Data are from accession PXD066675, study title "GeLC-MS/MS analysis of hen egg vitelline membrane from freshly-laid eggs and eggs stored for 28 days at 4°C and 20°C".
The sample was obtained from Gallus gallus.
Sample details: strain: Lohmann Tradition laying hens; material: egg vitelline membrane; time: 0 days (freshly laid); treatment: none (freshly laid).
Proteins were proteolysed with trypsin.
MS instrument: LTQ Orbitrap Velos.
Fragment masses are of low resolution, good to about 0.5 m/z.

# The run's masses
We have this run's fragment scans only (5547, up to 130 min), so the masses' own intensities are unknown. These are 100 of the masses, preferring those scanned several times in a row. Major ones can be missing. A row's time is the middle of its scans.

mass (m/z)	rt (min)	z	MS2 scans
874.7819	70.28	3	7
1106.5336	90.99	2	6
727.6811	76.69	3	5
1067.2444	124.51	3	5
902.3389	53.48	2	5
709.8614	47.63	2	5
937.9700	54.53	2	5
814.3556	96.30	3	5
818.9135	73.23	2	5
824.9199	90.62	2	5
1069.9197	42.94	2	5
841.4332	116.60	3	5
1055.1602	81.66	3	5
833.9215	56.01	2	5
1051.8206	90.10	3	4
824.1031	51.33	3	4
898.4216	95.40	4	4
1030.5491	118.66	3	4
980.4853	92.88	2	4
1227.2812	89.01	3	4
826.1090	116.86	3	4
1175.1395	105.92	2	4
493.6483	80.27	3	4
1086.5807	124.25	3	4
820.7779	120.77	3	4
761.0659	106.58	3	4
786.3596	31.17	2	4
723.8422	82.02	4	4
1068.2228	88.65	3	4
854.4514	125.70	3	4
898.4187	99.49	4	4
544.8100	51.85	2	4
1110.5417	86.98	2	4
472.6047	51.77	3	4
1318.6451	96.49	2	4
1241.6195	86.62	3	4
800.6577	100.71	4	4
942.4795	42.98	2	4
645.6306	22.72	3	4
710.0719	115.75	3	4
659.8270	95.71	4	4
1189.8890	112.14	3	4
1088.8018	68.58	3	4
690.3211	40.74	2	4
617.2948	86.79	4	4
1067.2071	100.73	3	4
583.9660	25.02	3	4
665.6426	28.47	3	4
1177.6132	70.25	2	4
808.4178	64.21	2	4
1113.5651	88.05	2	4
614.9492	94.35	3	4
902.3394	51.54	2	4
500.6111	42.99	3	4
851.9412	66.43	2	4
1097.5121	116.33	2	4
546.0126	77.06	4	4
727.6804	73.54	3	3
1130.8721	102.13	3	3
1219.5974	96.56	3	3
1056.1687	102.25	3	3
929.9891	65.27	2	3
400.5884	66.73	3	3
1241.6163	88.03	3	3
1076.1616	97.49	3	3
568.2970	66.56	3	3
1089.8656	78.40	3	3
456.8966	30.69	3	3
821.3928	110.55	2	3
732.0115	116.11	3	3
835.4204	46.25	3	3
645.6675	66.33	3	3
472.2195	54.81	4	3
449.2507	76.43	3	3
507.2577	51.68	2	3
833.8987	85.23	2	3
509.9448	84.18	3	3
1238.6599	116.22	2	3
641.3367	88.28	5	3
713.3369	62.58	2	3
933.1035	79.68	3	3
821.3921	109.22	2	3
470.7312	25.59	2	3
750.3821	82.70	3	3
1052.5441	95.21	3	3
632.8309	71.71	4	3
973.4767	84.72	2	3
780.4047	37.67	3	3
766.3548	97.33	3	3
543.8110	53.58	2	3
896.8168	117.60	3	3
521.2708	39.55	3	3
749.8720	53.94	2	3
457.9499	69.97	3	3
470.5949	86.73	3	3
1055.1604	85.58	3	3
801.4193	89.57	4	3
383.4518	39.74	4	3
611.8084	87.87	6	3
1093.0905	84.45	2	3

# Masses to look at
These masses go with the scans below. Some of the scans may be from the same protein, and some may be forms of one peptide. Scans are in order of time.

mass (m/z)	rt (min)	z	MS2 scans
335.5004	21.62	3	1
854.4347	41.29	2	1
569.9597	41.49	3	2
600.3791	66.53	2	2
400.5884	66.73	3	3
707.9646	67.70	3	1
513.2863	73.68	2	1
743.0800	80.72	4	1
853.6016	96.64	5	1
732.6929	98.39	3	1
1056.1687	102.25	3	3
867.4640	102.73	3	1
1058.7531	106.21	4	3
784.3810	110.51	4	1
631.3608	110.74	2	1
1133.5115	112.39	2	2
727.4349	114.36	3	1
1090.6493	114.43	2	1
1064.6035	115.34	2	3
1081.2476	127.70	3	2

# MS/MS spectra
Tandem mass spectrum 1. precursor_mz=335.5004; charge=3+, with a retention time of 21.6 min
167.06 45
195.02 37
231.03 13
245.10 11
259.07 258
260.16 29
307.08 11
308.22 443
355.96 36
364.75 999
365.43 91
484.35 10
Best match: EM(+15.99)PFHVTK - 0.75
From: Ovalbumin-related protein X (SERPINB14C) (OVALX, A0A8V0YAS0), if the peptide is right
Annotated peaks: 259.07 (b2-H2O), 364.75 (y6++), 484.35 (y4)

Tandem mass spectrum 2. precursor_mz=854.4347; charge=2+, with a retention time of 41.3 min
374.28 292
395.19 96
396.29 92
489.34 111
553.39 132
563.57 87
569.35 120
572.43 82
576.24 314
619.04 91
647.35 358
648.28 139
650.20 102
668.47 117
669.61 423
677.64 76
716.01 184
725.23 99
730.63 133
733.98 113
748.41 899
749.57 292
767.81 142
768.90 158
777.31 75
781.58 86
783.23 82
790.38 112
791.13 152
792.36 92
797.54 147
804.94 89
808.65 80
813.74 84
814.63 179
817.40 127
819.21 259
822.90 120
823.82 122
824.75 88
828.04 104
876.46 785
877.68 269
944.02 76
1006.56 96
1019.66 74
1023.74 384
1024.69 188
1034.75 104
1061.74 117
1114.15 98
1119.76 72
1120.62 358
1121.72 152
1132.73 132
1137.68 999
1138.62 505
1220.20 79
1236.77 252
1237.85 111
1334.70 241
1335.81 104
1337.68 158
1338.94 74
Best match: AGLETVNFKTASDQAR - 0.99
From: Ovalbumin-related protein X (SERPINB14C) (OVALX, A0A8V0YAS0)
Annotated peaks: 374.28 (y3), 489.34 (y4), 553.39 (b6-H2O), 569.35 (y10++), 576.24 (y5), 619.04 (y11++), 647.35 (y6), 648.28 (y6 M+1), 669.61 (y12++), 733.98 (y13++), 748.41 (y7), 749.57 (y7 M+1), 819.21 (y15++), 876.46 (y8), 1006.56 (y9-NH3), 1023.74 (y9), 1024.69 (y9 M+1), 1061.74 (b10), 1119.76 (y10-H2O), 1120.62 (y10-NH3), 1121.72 (y10-NH3 M+1), 1132.73 (b11), 1137.68 (y10), 1138.62 (y10 M+1), 1236.77 (y11), 1237.85 (y11 M+1), 1334.70 (b13), 1335.81 (b13 M+1), 1337.68 (y12)

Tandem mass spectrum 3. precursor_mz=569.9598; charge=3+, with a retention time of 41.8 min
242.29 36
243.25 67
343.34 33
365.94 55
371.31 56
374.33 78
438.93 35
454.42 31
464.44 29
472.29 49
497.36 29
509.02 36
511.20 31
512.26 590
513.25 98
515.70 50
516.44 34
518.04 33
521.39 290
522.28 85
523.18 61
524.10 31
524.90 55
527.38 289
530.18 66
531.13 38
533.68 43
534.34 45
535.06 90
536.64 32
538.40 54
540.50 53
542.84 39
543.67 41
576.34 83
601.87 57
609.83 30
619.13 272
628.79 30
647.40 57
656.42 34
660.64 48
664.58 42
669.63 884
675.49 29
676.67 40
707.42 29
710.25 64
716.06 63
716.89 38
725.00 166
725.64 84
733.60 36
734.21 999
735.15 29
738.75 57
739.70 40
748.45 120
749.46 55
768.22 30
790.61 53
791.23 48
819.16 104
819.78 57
The same neutral mass as scan 2, in a different charge state and at about the same time. The peaks in common include that scan's y3, y5, y6, y7, y11++, y12++, y13++ and y15++.
Best match: AGLETVNFKTASDQAR - 0.99
From: Ovalbumin-related protein X (SERPINB14C) (OVALX, A0A8V0YAS0)
Annotated peaks: 242.29 (b3), 371.31 (b4), 374.33 (y3), 512.26 (y9++), 527.38 (y14+++), 576.34 (y5), 619.13 (y11++), 647.40 (y6), 669.63 (y12++), 725.00 (y13-H2O++), 734.21 (y13++), 748.45 (y7), 749.46 (y7 M+1), 819.16 (y15++)

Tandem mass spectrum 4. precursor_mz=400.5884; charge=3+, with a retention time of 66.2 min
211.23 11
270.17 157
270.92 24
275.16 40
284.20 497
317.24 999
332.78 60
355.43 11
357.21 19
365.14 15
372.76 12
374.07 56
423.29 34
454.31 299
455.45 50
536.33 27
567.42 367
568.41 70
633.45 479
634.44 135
Best match: SRPILPIYLK - 0.90
From: Ovalbumin-related protein X (SERPINB14C) (OVALX, A0A8V0YAS0)
Annotated peaks: 275.16 (b5-H2O++), 284.20 (b5++), 317.24 (y5++), 332.78 (b6++), 374.07 (y6++), 423.29 (y3), 454.31 (b4), 455.45 (b4 M+1), 536.33 (y4), 567.42 (b5), 568.41 (b5 M+1), 633.45 (y5), 634.44 (y5 M+1)

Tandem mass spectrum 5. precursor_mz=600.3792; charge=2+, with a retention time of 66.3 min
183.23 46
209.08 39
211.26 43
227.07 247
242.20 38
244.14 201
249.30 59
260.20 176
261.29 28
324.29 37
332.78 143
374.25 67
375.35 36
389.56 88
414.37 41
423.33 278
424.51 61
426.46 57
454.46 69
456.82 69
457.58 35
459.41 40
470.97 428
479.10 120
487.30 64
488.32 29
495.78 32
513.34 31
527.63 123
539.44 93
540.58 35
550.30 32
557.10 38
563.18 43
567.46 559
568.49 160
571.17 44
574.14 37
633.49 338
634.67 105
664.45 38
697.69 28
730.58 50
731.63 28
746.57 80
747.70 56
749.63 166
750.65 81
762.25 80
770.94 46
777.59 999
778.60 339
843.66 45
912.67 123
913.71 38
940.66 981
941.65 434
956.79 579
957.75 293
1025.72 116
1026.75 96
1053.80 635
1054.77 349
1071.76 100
Same neutral mass as scan 4, in a different charge state and at about the same time. The peaks in common include that scan's b4, b5, b6++, y3 and y5.
Best match: SRPILPIYLK - 0.99
From: Ovalbumin-related protein X (SERPINB14C) (OVALX, A0A8V0YAS0)
Annotated peaks: 227.07 (b2-NH3), 242.20 (y2-H2O), 244.14 (b2), 260.20 (y2), 324.29 (b3-NH3), 332.78 (b6++), 389.56 (b7++), 423.33 (y3), 424.51 (y3 M+1), 426.46 (a4), 454.46 (b4), 470.97 (b8++), 479.10 (y8++), 527.63 (b9++), 539.44 (a5), 557.10 (y9++), 567.46 (b5), 568.49 (b5 M+1), 633.49 (y5), 634.67 (y5 M+1), 664.45 (b6), 746.57 (y6), 749.63 (a7), 777.59 (b7), 778.60 (b7 M+1), 912.67 (a8), 940.66 (b8), 941.65 (b8 M+1), 956.79 (y8), 957.75 (y8 M+1), 1025.72 (a9), 1053.80 (b9), 1054.77 (b9 M+1)

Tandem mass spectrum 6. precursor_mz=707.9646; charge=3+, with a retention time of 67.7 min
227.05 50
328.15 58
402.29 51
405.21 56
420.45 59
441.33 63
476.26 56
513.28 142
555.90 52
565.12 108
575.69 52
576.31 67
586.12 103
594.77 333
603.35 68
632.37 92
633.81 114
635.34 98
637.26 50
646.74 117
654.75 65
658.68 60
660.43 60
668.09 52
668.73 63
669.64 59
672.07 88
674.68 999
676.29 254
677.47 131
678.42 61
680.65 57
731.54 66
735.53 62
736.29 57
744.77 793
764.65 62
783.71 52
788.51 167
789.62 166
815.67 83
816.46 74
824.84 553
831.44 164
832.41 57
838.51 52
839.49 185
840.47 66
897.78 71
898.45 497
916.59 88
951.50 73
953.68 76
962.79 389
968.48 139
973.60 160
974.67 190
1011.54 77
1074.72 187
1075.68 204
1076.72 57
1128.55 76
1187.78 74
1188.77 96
Best match: TPEFC(+57.02)PVYC(+57.02)EYYNSHR - 0.99
From: Mucin-6 (MUC6, F1NBL0)
Annotated peaks: 328.15 (b3), 513.28 (y4), 565.12 (y8++), 635.34 (b5), 637.26 (y9-H2O++), 646.74 (y9++), 674.68 (y15+++), 676.29 (y5), 677.47 (y5 M+1), 744.77 (y11++), 831.44 (b7), 832.41 (b7 M+1), 839.49 (y6), 840.47 (y6 M+1), 951.50 (y7-NH3), 962.79 (y14++), 968.48 (y7), 974.67 (b15++), 1128.55 (y8)

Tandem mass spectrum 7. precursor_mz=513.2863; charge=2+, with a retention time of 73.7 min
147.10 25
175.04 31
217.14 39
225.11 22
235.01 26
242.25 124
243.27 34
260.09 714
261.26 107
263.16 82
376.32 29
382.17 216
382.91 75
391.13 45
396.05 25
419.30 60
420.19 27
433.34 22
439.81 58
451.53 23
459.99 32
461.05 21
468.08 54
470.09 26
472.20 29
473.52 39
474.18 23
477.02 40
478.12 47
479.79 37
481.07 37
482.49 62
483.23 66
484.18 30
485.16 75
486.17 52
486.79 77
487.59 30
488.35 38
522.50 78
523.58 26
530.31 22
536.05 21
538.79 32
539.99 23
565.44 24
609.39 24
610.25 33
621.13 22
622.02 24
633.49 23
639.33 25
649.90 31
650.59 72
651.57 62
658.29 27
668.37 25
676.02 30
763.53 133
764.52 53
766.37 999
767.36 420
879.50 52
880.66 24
Best match: FDIKFDIK - 0.98
From: ATPase Na+/K+ transporting subunit beta 1 (ATP1B1, A0A8V0XKS4)
Annotated peaks: 147.10 (y1), 242.25 (y2-H2O), 260.09 (y2), 263.16 (b2), 376.32 (b3), 382.17 (y6++), 763.53 (y6), 764.52 (y6 M+1), 766.37 (b6), 767.36 (b6 M+1), 879.50 (b7), 880.66 (b7 M+1)

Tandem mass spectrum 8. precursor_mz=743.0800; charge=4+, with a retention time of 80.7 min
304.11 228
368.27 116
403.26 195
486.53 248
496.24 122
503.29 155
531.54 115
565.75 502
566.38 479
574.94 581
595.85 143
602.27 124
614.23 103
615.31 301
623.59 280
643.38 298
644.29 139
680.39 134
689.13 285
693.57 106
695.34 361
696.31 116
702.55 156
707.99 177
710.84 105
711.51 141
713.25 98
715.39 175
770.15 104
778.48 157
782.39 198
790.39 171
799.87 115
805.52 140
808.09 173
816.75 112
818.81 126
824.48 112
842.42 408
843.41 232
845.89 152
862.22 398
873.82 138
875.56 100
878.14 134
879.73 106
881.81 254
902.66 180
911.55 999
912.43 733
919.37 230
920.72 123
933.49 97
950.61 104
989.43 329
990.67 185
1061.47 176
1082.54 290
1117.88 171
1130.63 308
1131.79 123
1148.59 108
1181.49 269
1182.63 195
Best match: AKKSDC(+57.02)GEWQWSVC(+57.02)VPTN(+0.98)GDC(+57.02)GLGTR - 0.85
From: Pleiotrophin (PTN, P32760)
Annotated peaks: 503.29 (y5), 574.94 (y11++ or b14+++), 595.85 (b10++), 778.48 (y7), 842.42 (b22+++), 862.22 (b14++), 911.55 (b15++), 1148.59 (y11)

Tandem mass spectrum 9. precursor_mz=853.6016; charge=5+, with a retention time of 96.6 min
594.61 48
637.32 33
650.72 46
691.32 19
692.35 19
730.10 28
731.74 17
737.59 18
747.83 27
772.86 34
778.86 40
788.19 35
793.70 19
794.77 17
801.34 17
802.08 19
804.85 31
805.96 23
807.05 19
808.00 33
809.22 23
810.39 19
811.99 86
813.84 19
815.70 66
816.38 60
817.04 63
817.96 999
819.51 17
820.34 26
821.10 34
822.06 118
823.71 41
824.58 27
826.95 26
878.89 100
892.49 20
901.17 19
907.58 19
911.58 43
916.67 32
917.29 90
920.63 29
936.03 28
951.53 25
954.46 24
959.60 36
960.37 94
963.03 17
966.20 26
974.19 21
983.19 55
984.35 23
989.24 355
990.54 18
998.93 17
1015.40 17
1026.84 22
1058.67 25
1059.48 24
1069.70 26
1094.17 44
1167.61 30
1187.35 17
Best match: ISQAVHGAFM(+15.99)ELSEDGIEM(+15.99)AGSTGVIEDIKHSPESEQFR - 0.90
From: Ovalbumin-related protein X (SERPINB14C) (OVALX, A0A8V0YAS0)
Annotated peaks: 822.06 (y22+++), 878.89 (y24+++), 892.49 (y7), 911.58 (b9), 989.24 (y27+++), 1094.17 (y20++)

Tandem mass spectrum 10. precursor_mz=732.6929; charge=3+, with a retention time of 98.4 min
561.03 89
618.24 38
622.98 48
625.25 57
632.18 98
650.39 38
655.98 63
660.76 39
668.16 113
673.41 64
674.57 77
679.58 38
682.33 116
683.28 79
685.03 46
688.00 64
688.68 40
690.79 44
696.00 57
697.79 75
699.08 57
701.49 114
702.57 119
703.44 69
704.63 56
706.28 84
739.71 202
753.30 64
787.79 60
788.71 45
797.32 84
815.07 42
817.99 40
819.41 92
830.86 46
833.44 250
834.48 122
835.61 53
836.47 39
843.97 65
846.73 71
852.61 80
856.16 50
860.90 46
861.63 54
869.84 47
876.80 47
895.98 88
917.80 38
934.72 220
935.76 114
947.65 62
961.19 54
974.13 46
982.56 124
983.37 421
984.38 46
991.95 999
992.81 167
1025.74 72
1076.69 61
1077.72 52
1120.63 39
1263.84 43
Best match: TINFEKLTEWTNPNTMEK - 0.99
From: Ovalbumin-related protein X (SERPINB14C) (OVALX, A0A8V0YAS0)
Annotated peaks: 561.03 (y9++), 632.18 (b10++), 701.49 (y6-H2O), 702.57 (y6-NH3), 703.44 (y6-NH3 M+1), 739.71 (b12++), 833.44 (y7), 834.48 (y7 M+1), 846.73 (b7), 934.72 (y8 or y15++), 947.65 (b8), 961.19 (b16++), 991.95 (y16++), 1025.74 (b17++), 1076.69 (b9), 1077.72 (b9 M+1), 1120.63 (y9)

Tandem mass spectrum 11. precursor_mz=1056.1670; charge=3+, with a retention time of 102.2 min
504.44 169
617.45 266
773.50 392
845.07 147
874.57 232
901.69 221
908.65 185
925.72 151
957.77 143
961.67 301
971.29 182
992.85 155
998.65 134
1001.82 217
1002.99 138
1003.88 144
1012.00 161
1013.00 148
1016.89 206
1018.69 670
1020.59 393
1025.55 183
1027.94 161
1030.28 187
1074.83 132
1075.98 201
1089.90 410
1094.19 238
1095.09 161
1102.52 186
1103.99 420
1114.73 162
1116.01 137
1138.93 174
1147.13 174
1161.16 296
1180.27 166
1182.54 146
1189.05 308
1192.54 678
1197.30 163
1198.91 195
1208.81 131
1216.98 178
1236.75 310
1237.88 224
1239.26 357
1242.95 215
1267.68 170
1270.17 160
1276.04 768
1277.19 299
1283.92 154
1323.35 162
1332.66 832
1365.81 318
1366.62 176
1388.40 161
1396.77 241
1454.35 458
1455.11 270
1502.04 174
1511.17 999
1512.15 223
Best match: ISQAVHGAFM(+15.99)ELSEDGIEM(+15.99)AGSTGVIEDIK - 0.90
From: Ovalbumin-related protein X (SERPINB14C) (OVALX, A0A8V0YAS0)
Annotated peaks: 504.44 (y4), 617.45 (y5), 773.50 (y7), 845.07 (b16++), 874.57 (y8), 901.69 (b17++), 961.67 (y9), 1018.69 (y10), 1089.90 (y11), 1103.99 (b21++), 1147.13 (b22++), 1236.75 (y12), 1276.04 (b25++), 1323.35 (b26-H2O++), 1365.81 (y13), 1366.62 (y13 M+1), 1396.77 (b27++), 1454.35 (b28++), 1502.04 (b29-H2O++), 1511.17 (b29++)

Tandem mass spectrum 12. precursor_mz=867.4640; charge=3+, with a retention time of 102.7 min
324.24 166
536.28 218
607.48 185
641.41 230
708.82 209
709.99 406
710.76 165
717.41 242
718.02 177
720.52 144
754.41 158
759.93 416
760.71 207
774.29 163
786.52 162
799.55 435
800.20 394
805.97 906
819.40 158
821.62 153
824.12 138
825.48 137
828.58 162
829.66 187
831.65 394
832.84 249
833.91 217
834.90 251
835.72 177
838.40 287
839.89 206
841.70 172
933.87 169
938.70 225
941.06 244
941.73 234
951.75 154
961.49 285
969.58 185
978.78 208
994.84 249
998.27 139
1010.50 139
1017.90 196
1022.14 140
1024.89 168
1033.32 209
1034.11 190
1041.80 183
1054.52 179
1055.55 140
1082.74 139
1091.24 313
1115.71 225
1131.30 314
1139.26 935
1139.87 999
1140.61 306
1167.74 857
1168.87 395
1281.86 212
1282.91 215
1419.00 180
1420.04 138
Best match: ADHPFLFLIKHNPTNTIVYFGR - 0.99
From: Ovalbumin-related protein X (SERPINB14C) (OVALX, A0A8V0YAS0)
Annotated peaks: 324.24 (b3), 641.41 (y5 or y11++), 709.99 (y12++), 717.41 (b12++), 754.41 (y6), 759.93 (y19+++), 774.29 (y13++), 828.58 (b7), 941.73 (b8), 969.58 (y8), 1054.52 (b9), 1055.55 (b9 M+1), 1139.26 (y19++), 1167.74 (y10), 1168.87 (y10 M+1), 1281.86 (y11), 1282.91 (y11 M+1)

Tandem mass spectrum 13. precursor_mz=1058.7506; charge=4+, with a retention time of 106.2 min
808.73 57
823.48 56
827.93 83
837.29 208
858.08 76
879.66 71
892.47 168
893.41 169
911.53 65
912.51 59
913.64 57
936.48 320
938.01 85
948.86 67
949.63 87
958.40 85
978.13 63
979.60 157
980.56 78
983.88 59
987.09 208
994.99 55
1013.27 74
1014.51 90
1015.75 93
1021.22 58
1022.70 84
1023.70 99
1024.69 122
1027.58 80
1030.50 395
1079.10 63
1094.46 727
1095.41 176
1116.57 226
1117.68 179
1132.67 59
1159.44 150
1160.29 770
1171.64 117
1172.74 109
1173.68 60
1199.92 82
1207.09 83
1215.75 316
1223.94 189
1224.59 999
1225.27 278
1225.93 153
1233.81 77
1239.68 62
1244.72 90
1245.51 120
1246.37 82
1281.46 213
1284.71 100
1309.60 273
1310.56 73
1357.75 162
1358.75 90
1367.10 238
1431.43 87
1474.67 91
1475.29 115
Against scan 9, this peptide measures about 32.00 Da lighter. The peaks in common include scan 9's b9, y7 and y20++.
Best match: ISQAVHGAFMELSEDGIEMAGSTGVIEDIKHSPESEQFR - 0.99
From: Ovalbumin-related protein X (SERPINB14C) (OVALX, A0A8V0YAS0)
Annotated peaks: 858.08 (y14++), 892.47 (y7), 911.53 (b9), 979.60 (y8), 980.56 (y8 M+1), 1023.70 (b19++), 1094.46 (y20++), 1116.57 (y9), 1117.68 (y9 M+1), 1171.64 (b11), 1172.74 (b11 M+1), 1199.92 (y33+++), 1244.72 (y10), 1284.71 (b12), 1357.75 (y11), 1358.75 (y11 M+1), 1431.43 (y26++), 1474.67 (y27++)

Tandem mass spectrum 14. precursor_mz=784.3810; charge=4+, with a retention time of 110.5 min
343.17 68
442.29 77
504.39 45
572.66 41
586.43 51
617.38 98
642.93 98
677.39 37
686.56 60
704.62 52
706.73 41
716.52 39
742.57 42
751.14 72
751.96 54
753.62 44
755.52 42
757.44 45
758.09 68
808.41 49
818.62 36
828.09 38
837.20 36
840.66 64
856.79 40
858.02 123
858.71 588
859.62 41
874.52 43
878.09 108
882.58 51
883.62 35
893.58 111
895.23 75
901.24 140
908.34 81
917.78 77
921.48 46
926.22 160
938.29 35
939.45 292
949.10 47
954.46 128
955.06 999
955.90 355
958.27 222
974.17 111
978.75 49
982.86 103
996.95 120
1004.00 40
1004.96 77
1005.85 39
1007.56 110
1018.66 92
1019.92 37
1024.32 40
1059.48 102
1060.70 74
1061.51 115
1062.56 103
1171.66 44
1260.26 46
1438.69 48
Relative to scan 11, this peptide measures about 31.98 Da lighter. The peaks in common include scan 11's y4, y5, y8 and y10.
Best match: ISQAVHGAFMELSEDGIEMAGSTGVIEDIK - 0.99
From: Ovalbumin-related protein X (SERPINB14C) (OVALX, A0A8V0YAS0)
Annotated peaks: 504.39 (y4), 586.43 (b11++), 617.38 (y5), 642.93 (b12++), 686.56 (b13++), 716.52 (y6), 755.52 (y7-H2O), 808.41 (b15++), 874.52 (y8), 882.58 (y17++), 893.58 (b17++), 926.22 (y18++), 958.27 (b18++), 982.86 (y19++), 1018.66 (y10), 1059.48 (b20++), 1171.66 (b11)

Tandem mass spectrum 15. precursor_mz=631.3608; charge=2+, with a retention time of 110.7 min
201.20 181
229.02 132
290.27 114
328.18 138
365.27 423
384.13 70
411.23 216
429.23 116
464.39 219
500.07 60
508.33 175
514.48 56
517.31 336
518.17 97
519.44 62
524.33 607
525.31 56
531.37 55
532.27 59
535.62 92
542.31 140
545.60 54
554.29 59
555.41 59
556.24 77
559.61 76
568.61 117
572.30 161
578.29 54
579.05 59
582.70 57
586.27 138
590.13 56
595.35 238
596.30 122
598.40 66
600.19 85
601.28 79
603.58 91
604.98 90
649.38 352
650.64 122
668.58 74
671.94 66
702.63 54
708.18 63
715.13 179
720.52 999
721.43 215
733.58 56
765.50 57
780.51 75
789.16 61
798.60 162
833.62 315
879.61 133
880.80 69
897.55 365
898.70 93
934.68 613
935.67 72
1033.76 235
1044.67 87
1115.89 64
Best match: DIVTIANAVFAK - 0.99
From: Serpin family E member 2 (SERPINE2, A0A8V1ACC3)
Annotated peaks: 201.20 (a2 or y2-NH3), 229.02 (b2), 328.18 (b3), 365.27 (y3), 411.23 (b4-H2O), 429.23 (b4), 464.39 (y4), 514.48 (a5), 517.31 (y5-H2O or y10++), 524.33 (b5-H2O), 525.31 (b5-H2O M+1), 535.62 (y5), 542.31 (b5), 595.35 (b6-H2O), 596.30 (b6-H2O M+1), 649.38 (y6), 720.52 (y7), 721.43 (y7 M+1), 780.51 (b8-H2O), 798.60 (b8), 833.62 (y8), 879.61 (b9-H2O), 880.80 (b9-H2O M+1), 897.55 (b9), 898.70 (b9 M+1), 934.68 (y9), 935.67 (y9 M+1), 1033.76 (y10), 1044.67 (b10)

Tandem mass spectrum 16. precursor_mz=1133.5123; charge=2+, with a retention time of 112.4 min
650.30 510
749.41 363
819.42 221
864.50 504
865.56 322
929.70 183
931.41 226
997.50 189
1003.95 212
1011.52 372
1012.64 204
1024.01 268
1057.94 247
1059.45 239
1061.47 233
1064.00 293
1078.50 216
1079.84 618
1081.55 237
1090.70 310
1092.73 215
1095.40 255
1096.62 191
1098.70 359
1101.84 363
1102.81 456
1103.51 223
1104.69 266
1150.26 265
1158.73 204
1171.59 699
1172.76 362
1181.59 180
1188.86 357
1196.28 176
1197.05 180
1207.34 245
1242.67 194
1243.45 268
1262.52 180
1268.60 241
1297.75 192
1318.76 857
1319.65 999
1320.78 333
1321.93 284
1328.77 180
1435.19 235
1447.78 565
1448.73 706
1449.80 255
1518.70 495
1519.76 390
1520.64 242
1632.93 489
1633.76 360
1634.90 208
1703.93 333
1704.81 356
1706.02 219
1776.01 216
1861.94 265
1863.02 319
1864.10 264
Best match: M(+15.99)GSISAANAEFC(+57.02)FDVFNELK - 0.99
From: Ovalbumin-related protein X (SERPINB14C) (OVALX, A0A8V0YAS0)
Annotated peaks: 650.30 (y5), 749.41 (y6), 819.42 (b9), 864.50 (y7), 865.56 (y7 M+1), 931.41 (b10-NH3 or y16++), 1011.52 (y8), 1012.64 (y8 M+1), 1078.50 (b11-NH3), 1095.40 (b11), 1171.59 (y9), 1172.76 (y9 M+1), 1318.76 (y10), 1447.78 (y11), 1518.70 (y12), 1519.76 (y12 M+1), 1632.93 (y13), 1633.76 (y13 M+1), 1703.93 (y14), 1704.81 (y14 M+1), 1861.94 (y16), 1863.02 (y16 M+1)

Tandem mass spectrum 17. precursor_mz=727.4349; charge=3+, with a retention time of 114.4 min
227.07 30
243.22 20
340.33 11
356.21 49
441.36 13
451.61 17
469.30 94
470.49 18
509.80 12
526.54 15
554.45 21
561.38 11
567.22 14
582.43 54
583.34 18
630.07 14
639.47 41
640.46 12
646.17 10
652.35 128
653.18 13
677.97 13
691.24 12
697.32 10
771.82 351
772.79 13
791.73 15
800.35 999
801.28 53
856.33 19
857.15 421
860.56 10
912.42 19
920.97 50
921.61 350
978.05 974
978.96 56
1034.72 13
Best match: IIIELGPSVIIVEKDSISVR - 0.90
From: Mucin-6 (MUC6, F1NBL0)
Annotated peaks: 227.07 (b2), 469.30 (b4), 470.49 (b4 M+1), 554.45 (a5), 582.43 (b5), 583.34 (b5 M+1), 639.47 (b6), 640.46 (b6 M+1), 652.35 (y18+++), 771.82 (y14++), 800.35 (y15++), 920.97 (y17++), 978.05 (y18++)

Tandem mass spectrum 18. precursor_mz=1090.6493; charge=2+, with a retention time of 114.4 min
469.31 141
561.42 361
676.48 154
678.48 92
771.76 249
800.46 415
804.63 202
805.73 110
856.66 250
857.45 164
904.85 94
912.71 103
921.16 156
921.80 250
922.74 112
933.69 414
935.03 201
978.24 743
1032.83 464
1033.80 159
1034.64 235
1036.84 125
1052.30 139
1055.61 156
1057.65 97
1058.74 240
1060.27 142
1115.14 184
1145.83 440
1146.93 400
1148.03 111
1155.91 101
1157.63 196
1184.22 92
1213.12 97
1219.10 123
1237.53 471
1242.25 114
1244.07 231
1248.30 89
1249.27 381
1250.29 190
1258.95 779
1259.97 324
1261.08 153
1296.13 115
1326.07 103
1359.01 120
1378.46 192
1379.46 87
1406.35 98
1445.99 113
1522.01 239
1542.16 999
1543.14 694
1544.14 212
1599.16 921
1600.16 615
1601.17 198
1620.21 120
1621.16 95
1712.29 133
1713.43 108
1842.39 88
The same neutral mass as scan 17, in a different charge state and at about the same time. Shared peaks include that scan's b4, y14++ and y17++.
Best match: IIIELGPSVIIVEKDSISVR - 0.99
From: Mucin-6 (MUC6, F1NBL0)
Annotated peaks: 469.31 (b4), 561.42 (y5), 676.48 (y6), 771.76 (y14++), 804.63 (y7), 856.66 (y16++), 904.85 (b9-H2O), 921.16 (y17++), 933.69 (y8), 1032.83 (y9), 1033.80 (y9 M+1), 1145.83 (y10), 1146.93 (y10 M+1), 1258.95 (y11), 1259.97 (y11 M+1), 1359.01 (b13-H2O), 1542.16 (y14), 1543.14 (y14 M+1), 1599.16 (y15), 1600.16 (y15 M+1), 1620.21 (b15), 1621.16 (b15 M+1), 1712.29 (y16), 1713.43 (y16 M+1)

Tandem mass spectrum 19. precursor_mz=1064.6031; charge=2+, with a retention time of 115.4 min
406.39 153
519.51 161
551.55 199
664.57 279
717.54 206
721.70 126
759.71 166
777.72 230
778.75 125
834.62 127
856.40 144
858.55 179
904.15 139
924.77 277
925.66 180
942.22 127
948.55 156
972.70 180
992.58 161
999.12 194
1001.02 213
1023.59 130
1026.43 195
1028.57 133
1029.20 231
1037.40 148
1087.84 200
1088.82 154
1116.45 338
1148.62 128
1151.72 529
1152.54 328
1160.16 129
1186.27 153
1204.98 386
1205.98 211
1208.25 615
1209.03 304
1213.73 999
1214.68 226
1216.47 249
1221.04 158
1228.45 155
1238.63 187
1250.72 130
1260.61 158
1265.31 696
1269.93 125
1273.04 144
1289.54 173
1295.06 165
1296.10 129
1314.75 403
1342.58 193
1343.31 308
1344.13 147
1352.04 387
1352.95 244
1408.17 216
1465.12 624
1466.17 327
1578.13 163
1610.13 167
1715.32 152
Best match: SVNIHLLFKELLSDITASK - 0.99
From: Ovalbumin-related protein X (SERPINB14C) (OVALX, A0A8V0YAS0)
Annotated peaks: 406.39 (y4), 519.51 (y5), 551.55 (b5), 664.57 (b6), 721.70 (y7), 759.71 (b7-H2O), 777.72 (b7), 778.75 (b7 M+1), 834.62 (y8), 924.77 (b8), 925.66 (b8 M+1), 1204.98 (y11), 1205.98 (y11 M+1), 1295.06 (b11), 1296.10 (b11 M+1), 1352.04 (y12), 1352.95 (y12 M+1), 1408.17 (b12), 1465.12 (y13), 1466.17 (y13 M+1), 1578.13 (y14), 1610.13 (b14), 1715.32 (y15)

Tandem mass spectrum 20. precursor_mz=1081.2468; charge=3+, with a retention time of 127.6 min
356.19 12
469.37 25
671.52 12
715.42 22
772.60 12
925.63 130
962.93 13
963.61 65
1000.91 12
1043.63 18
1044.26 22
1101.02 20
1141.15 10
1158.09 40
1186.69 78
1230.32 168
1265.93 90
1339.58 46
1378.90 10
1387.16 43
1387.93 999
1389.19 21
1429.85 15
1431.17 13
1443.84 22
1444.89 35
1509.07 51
Best match: ILELPFASGDLSMLVLLPDEVSDLERIEK - 0.60
From: Ovalbumin-related protein X (SERPINB14C) (OVALX, A0A8V0YAS0), if the peptide is right
Annotated peaks: 356.19 (b3), 469.37 (b4), 715.42 (y12++), 925.63 (y16-H2O++ or y25+++), 1043.63 (b10), 1158.09 (y20++), 1387.16 (y25++), 1429.85 (y12), 1443.84 (y26++)

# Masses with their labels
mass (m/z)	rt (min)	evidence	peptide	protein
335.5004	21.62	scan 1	EM(+15.99)PFHVTK (uncertain)	OVALX, if the peptide is right
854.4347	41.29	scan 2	AGLETVNFKTASDQAR	OVALX
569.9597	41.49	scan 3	AGLETVNFKTASDQAR	OVALX
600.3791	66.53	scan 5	SRPILPIYLK	OVALX
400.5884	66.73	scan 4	SRPILPIYLK	OVALX
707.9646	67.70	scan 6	TPEFC(+57.02)PVYC(+57.02)EYYNSHR	MUC6
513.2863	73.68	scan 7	FDIKFDIK	ATP1B1
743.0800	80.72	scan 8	AKKSDC(+57.02)GEWQWSVC(+57.02)VPTN(+0.98)GDC(+57.02)GLGTR	PTN
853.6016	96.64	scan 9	ISQAVHGAFM(+15.99)ELSEDGIEM(+15.99)AGSTGVIEDIKHSPESEQFR	OVALX
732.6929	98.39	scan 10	TINFEKLTEWTNPNTMEK	OVALX
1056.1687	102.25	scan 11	ISQAVHGAFM(+15.99)ELSEDGIEM(+15.99)AGSTGVIEDIK	OVALX
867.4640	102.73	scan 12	ADHPFLFLIKHNPTNTIVYFGR	OVALX
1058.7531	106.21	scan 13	ISQAVHGAFMELSEDGIEMAGSTGVIEDIKHSPESEQFR	OVALX
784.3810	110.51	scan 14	ISQAVHGAFMELSEDGIEMAGSTGVIEDIK	OVALX
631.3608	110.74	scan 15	DIVTIANAVFAK	SERPINE2
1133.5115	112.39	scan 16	M(+15.99)GSISAANAEFC(+57.02)FDVFNELK	OVALX
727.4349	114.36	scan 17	IIIELGPSVIIVEKDSISVR	MUC6
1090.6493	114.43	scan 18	IIIELGPSVIIVEKDSISVR	MUC6
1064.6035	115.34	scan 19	SVNIHLLFKELLSDITASK	OVALX
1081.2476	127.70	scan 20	ILELPFASGDLSMLVLLPDEVSDLERIEK (uncertain)	OVALX, if the peptide is right

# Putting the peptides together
- Scans 2, 3, 4, 5, 9, 10, 11, 12, 13, 14, 16 and 19: 8 peptides of Ovalbumin-related protein X (SERPINB14C) (OVALX, A0A8V0YAS0). These scans cover residues 55-74, 136-154, 170-179, 187-202, 318-335 and 383-443 of its 447 residues. Scans 1 and 20 may belong here too.
- Scans 6, 17 and 18: 2 peptides of Mucin-6 (MUC6, F1NBL0). These scans cover residues 53-72 and 1078-1093 of its 1185 residues.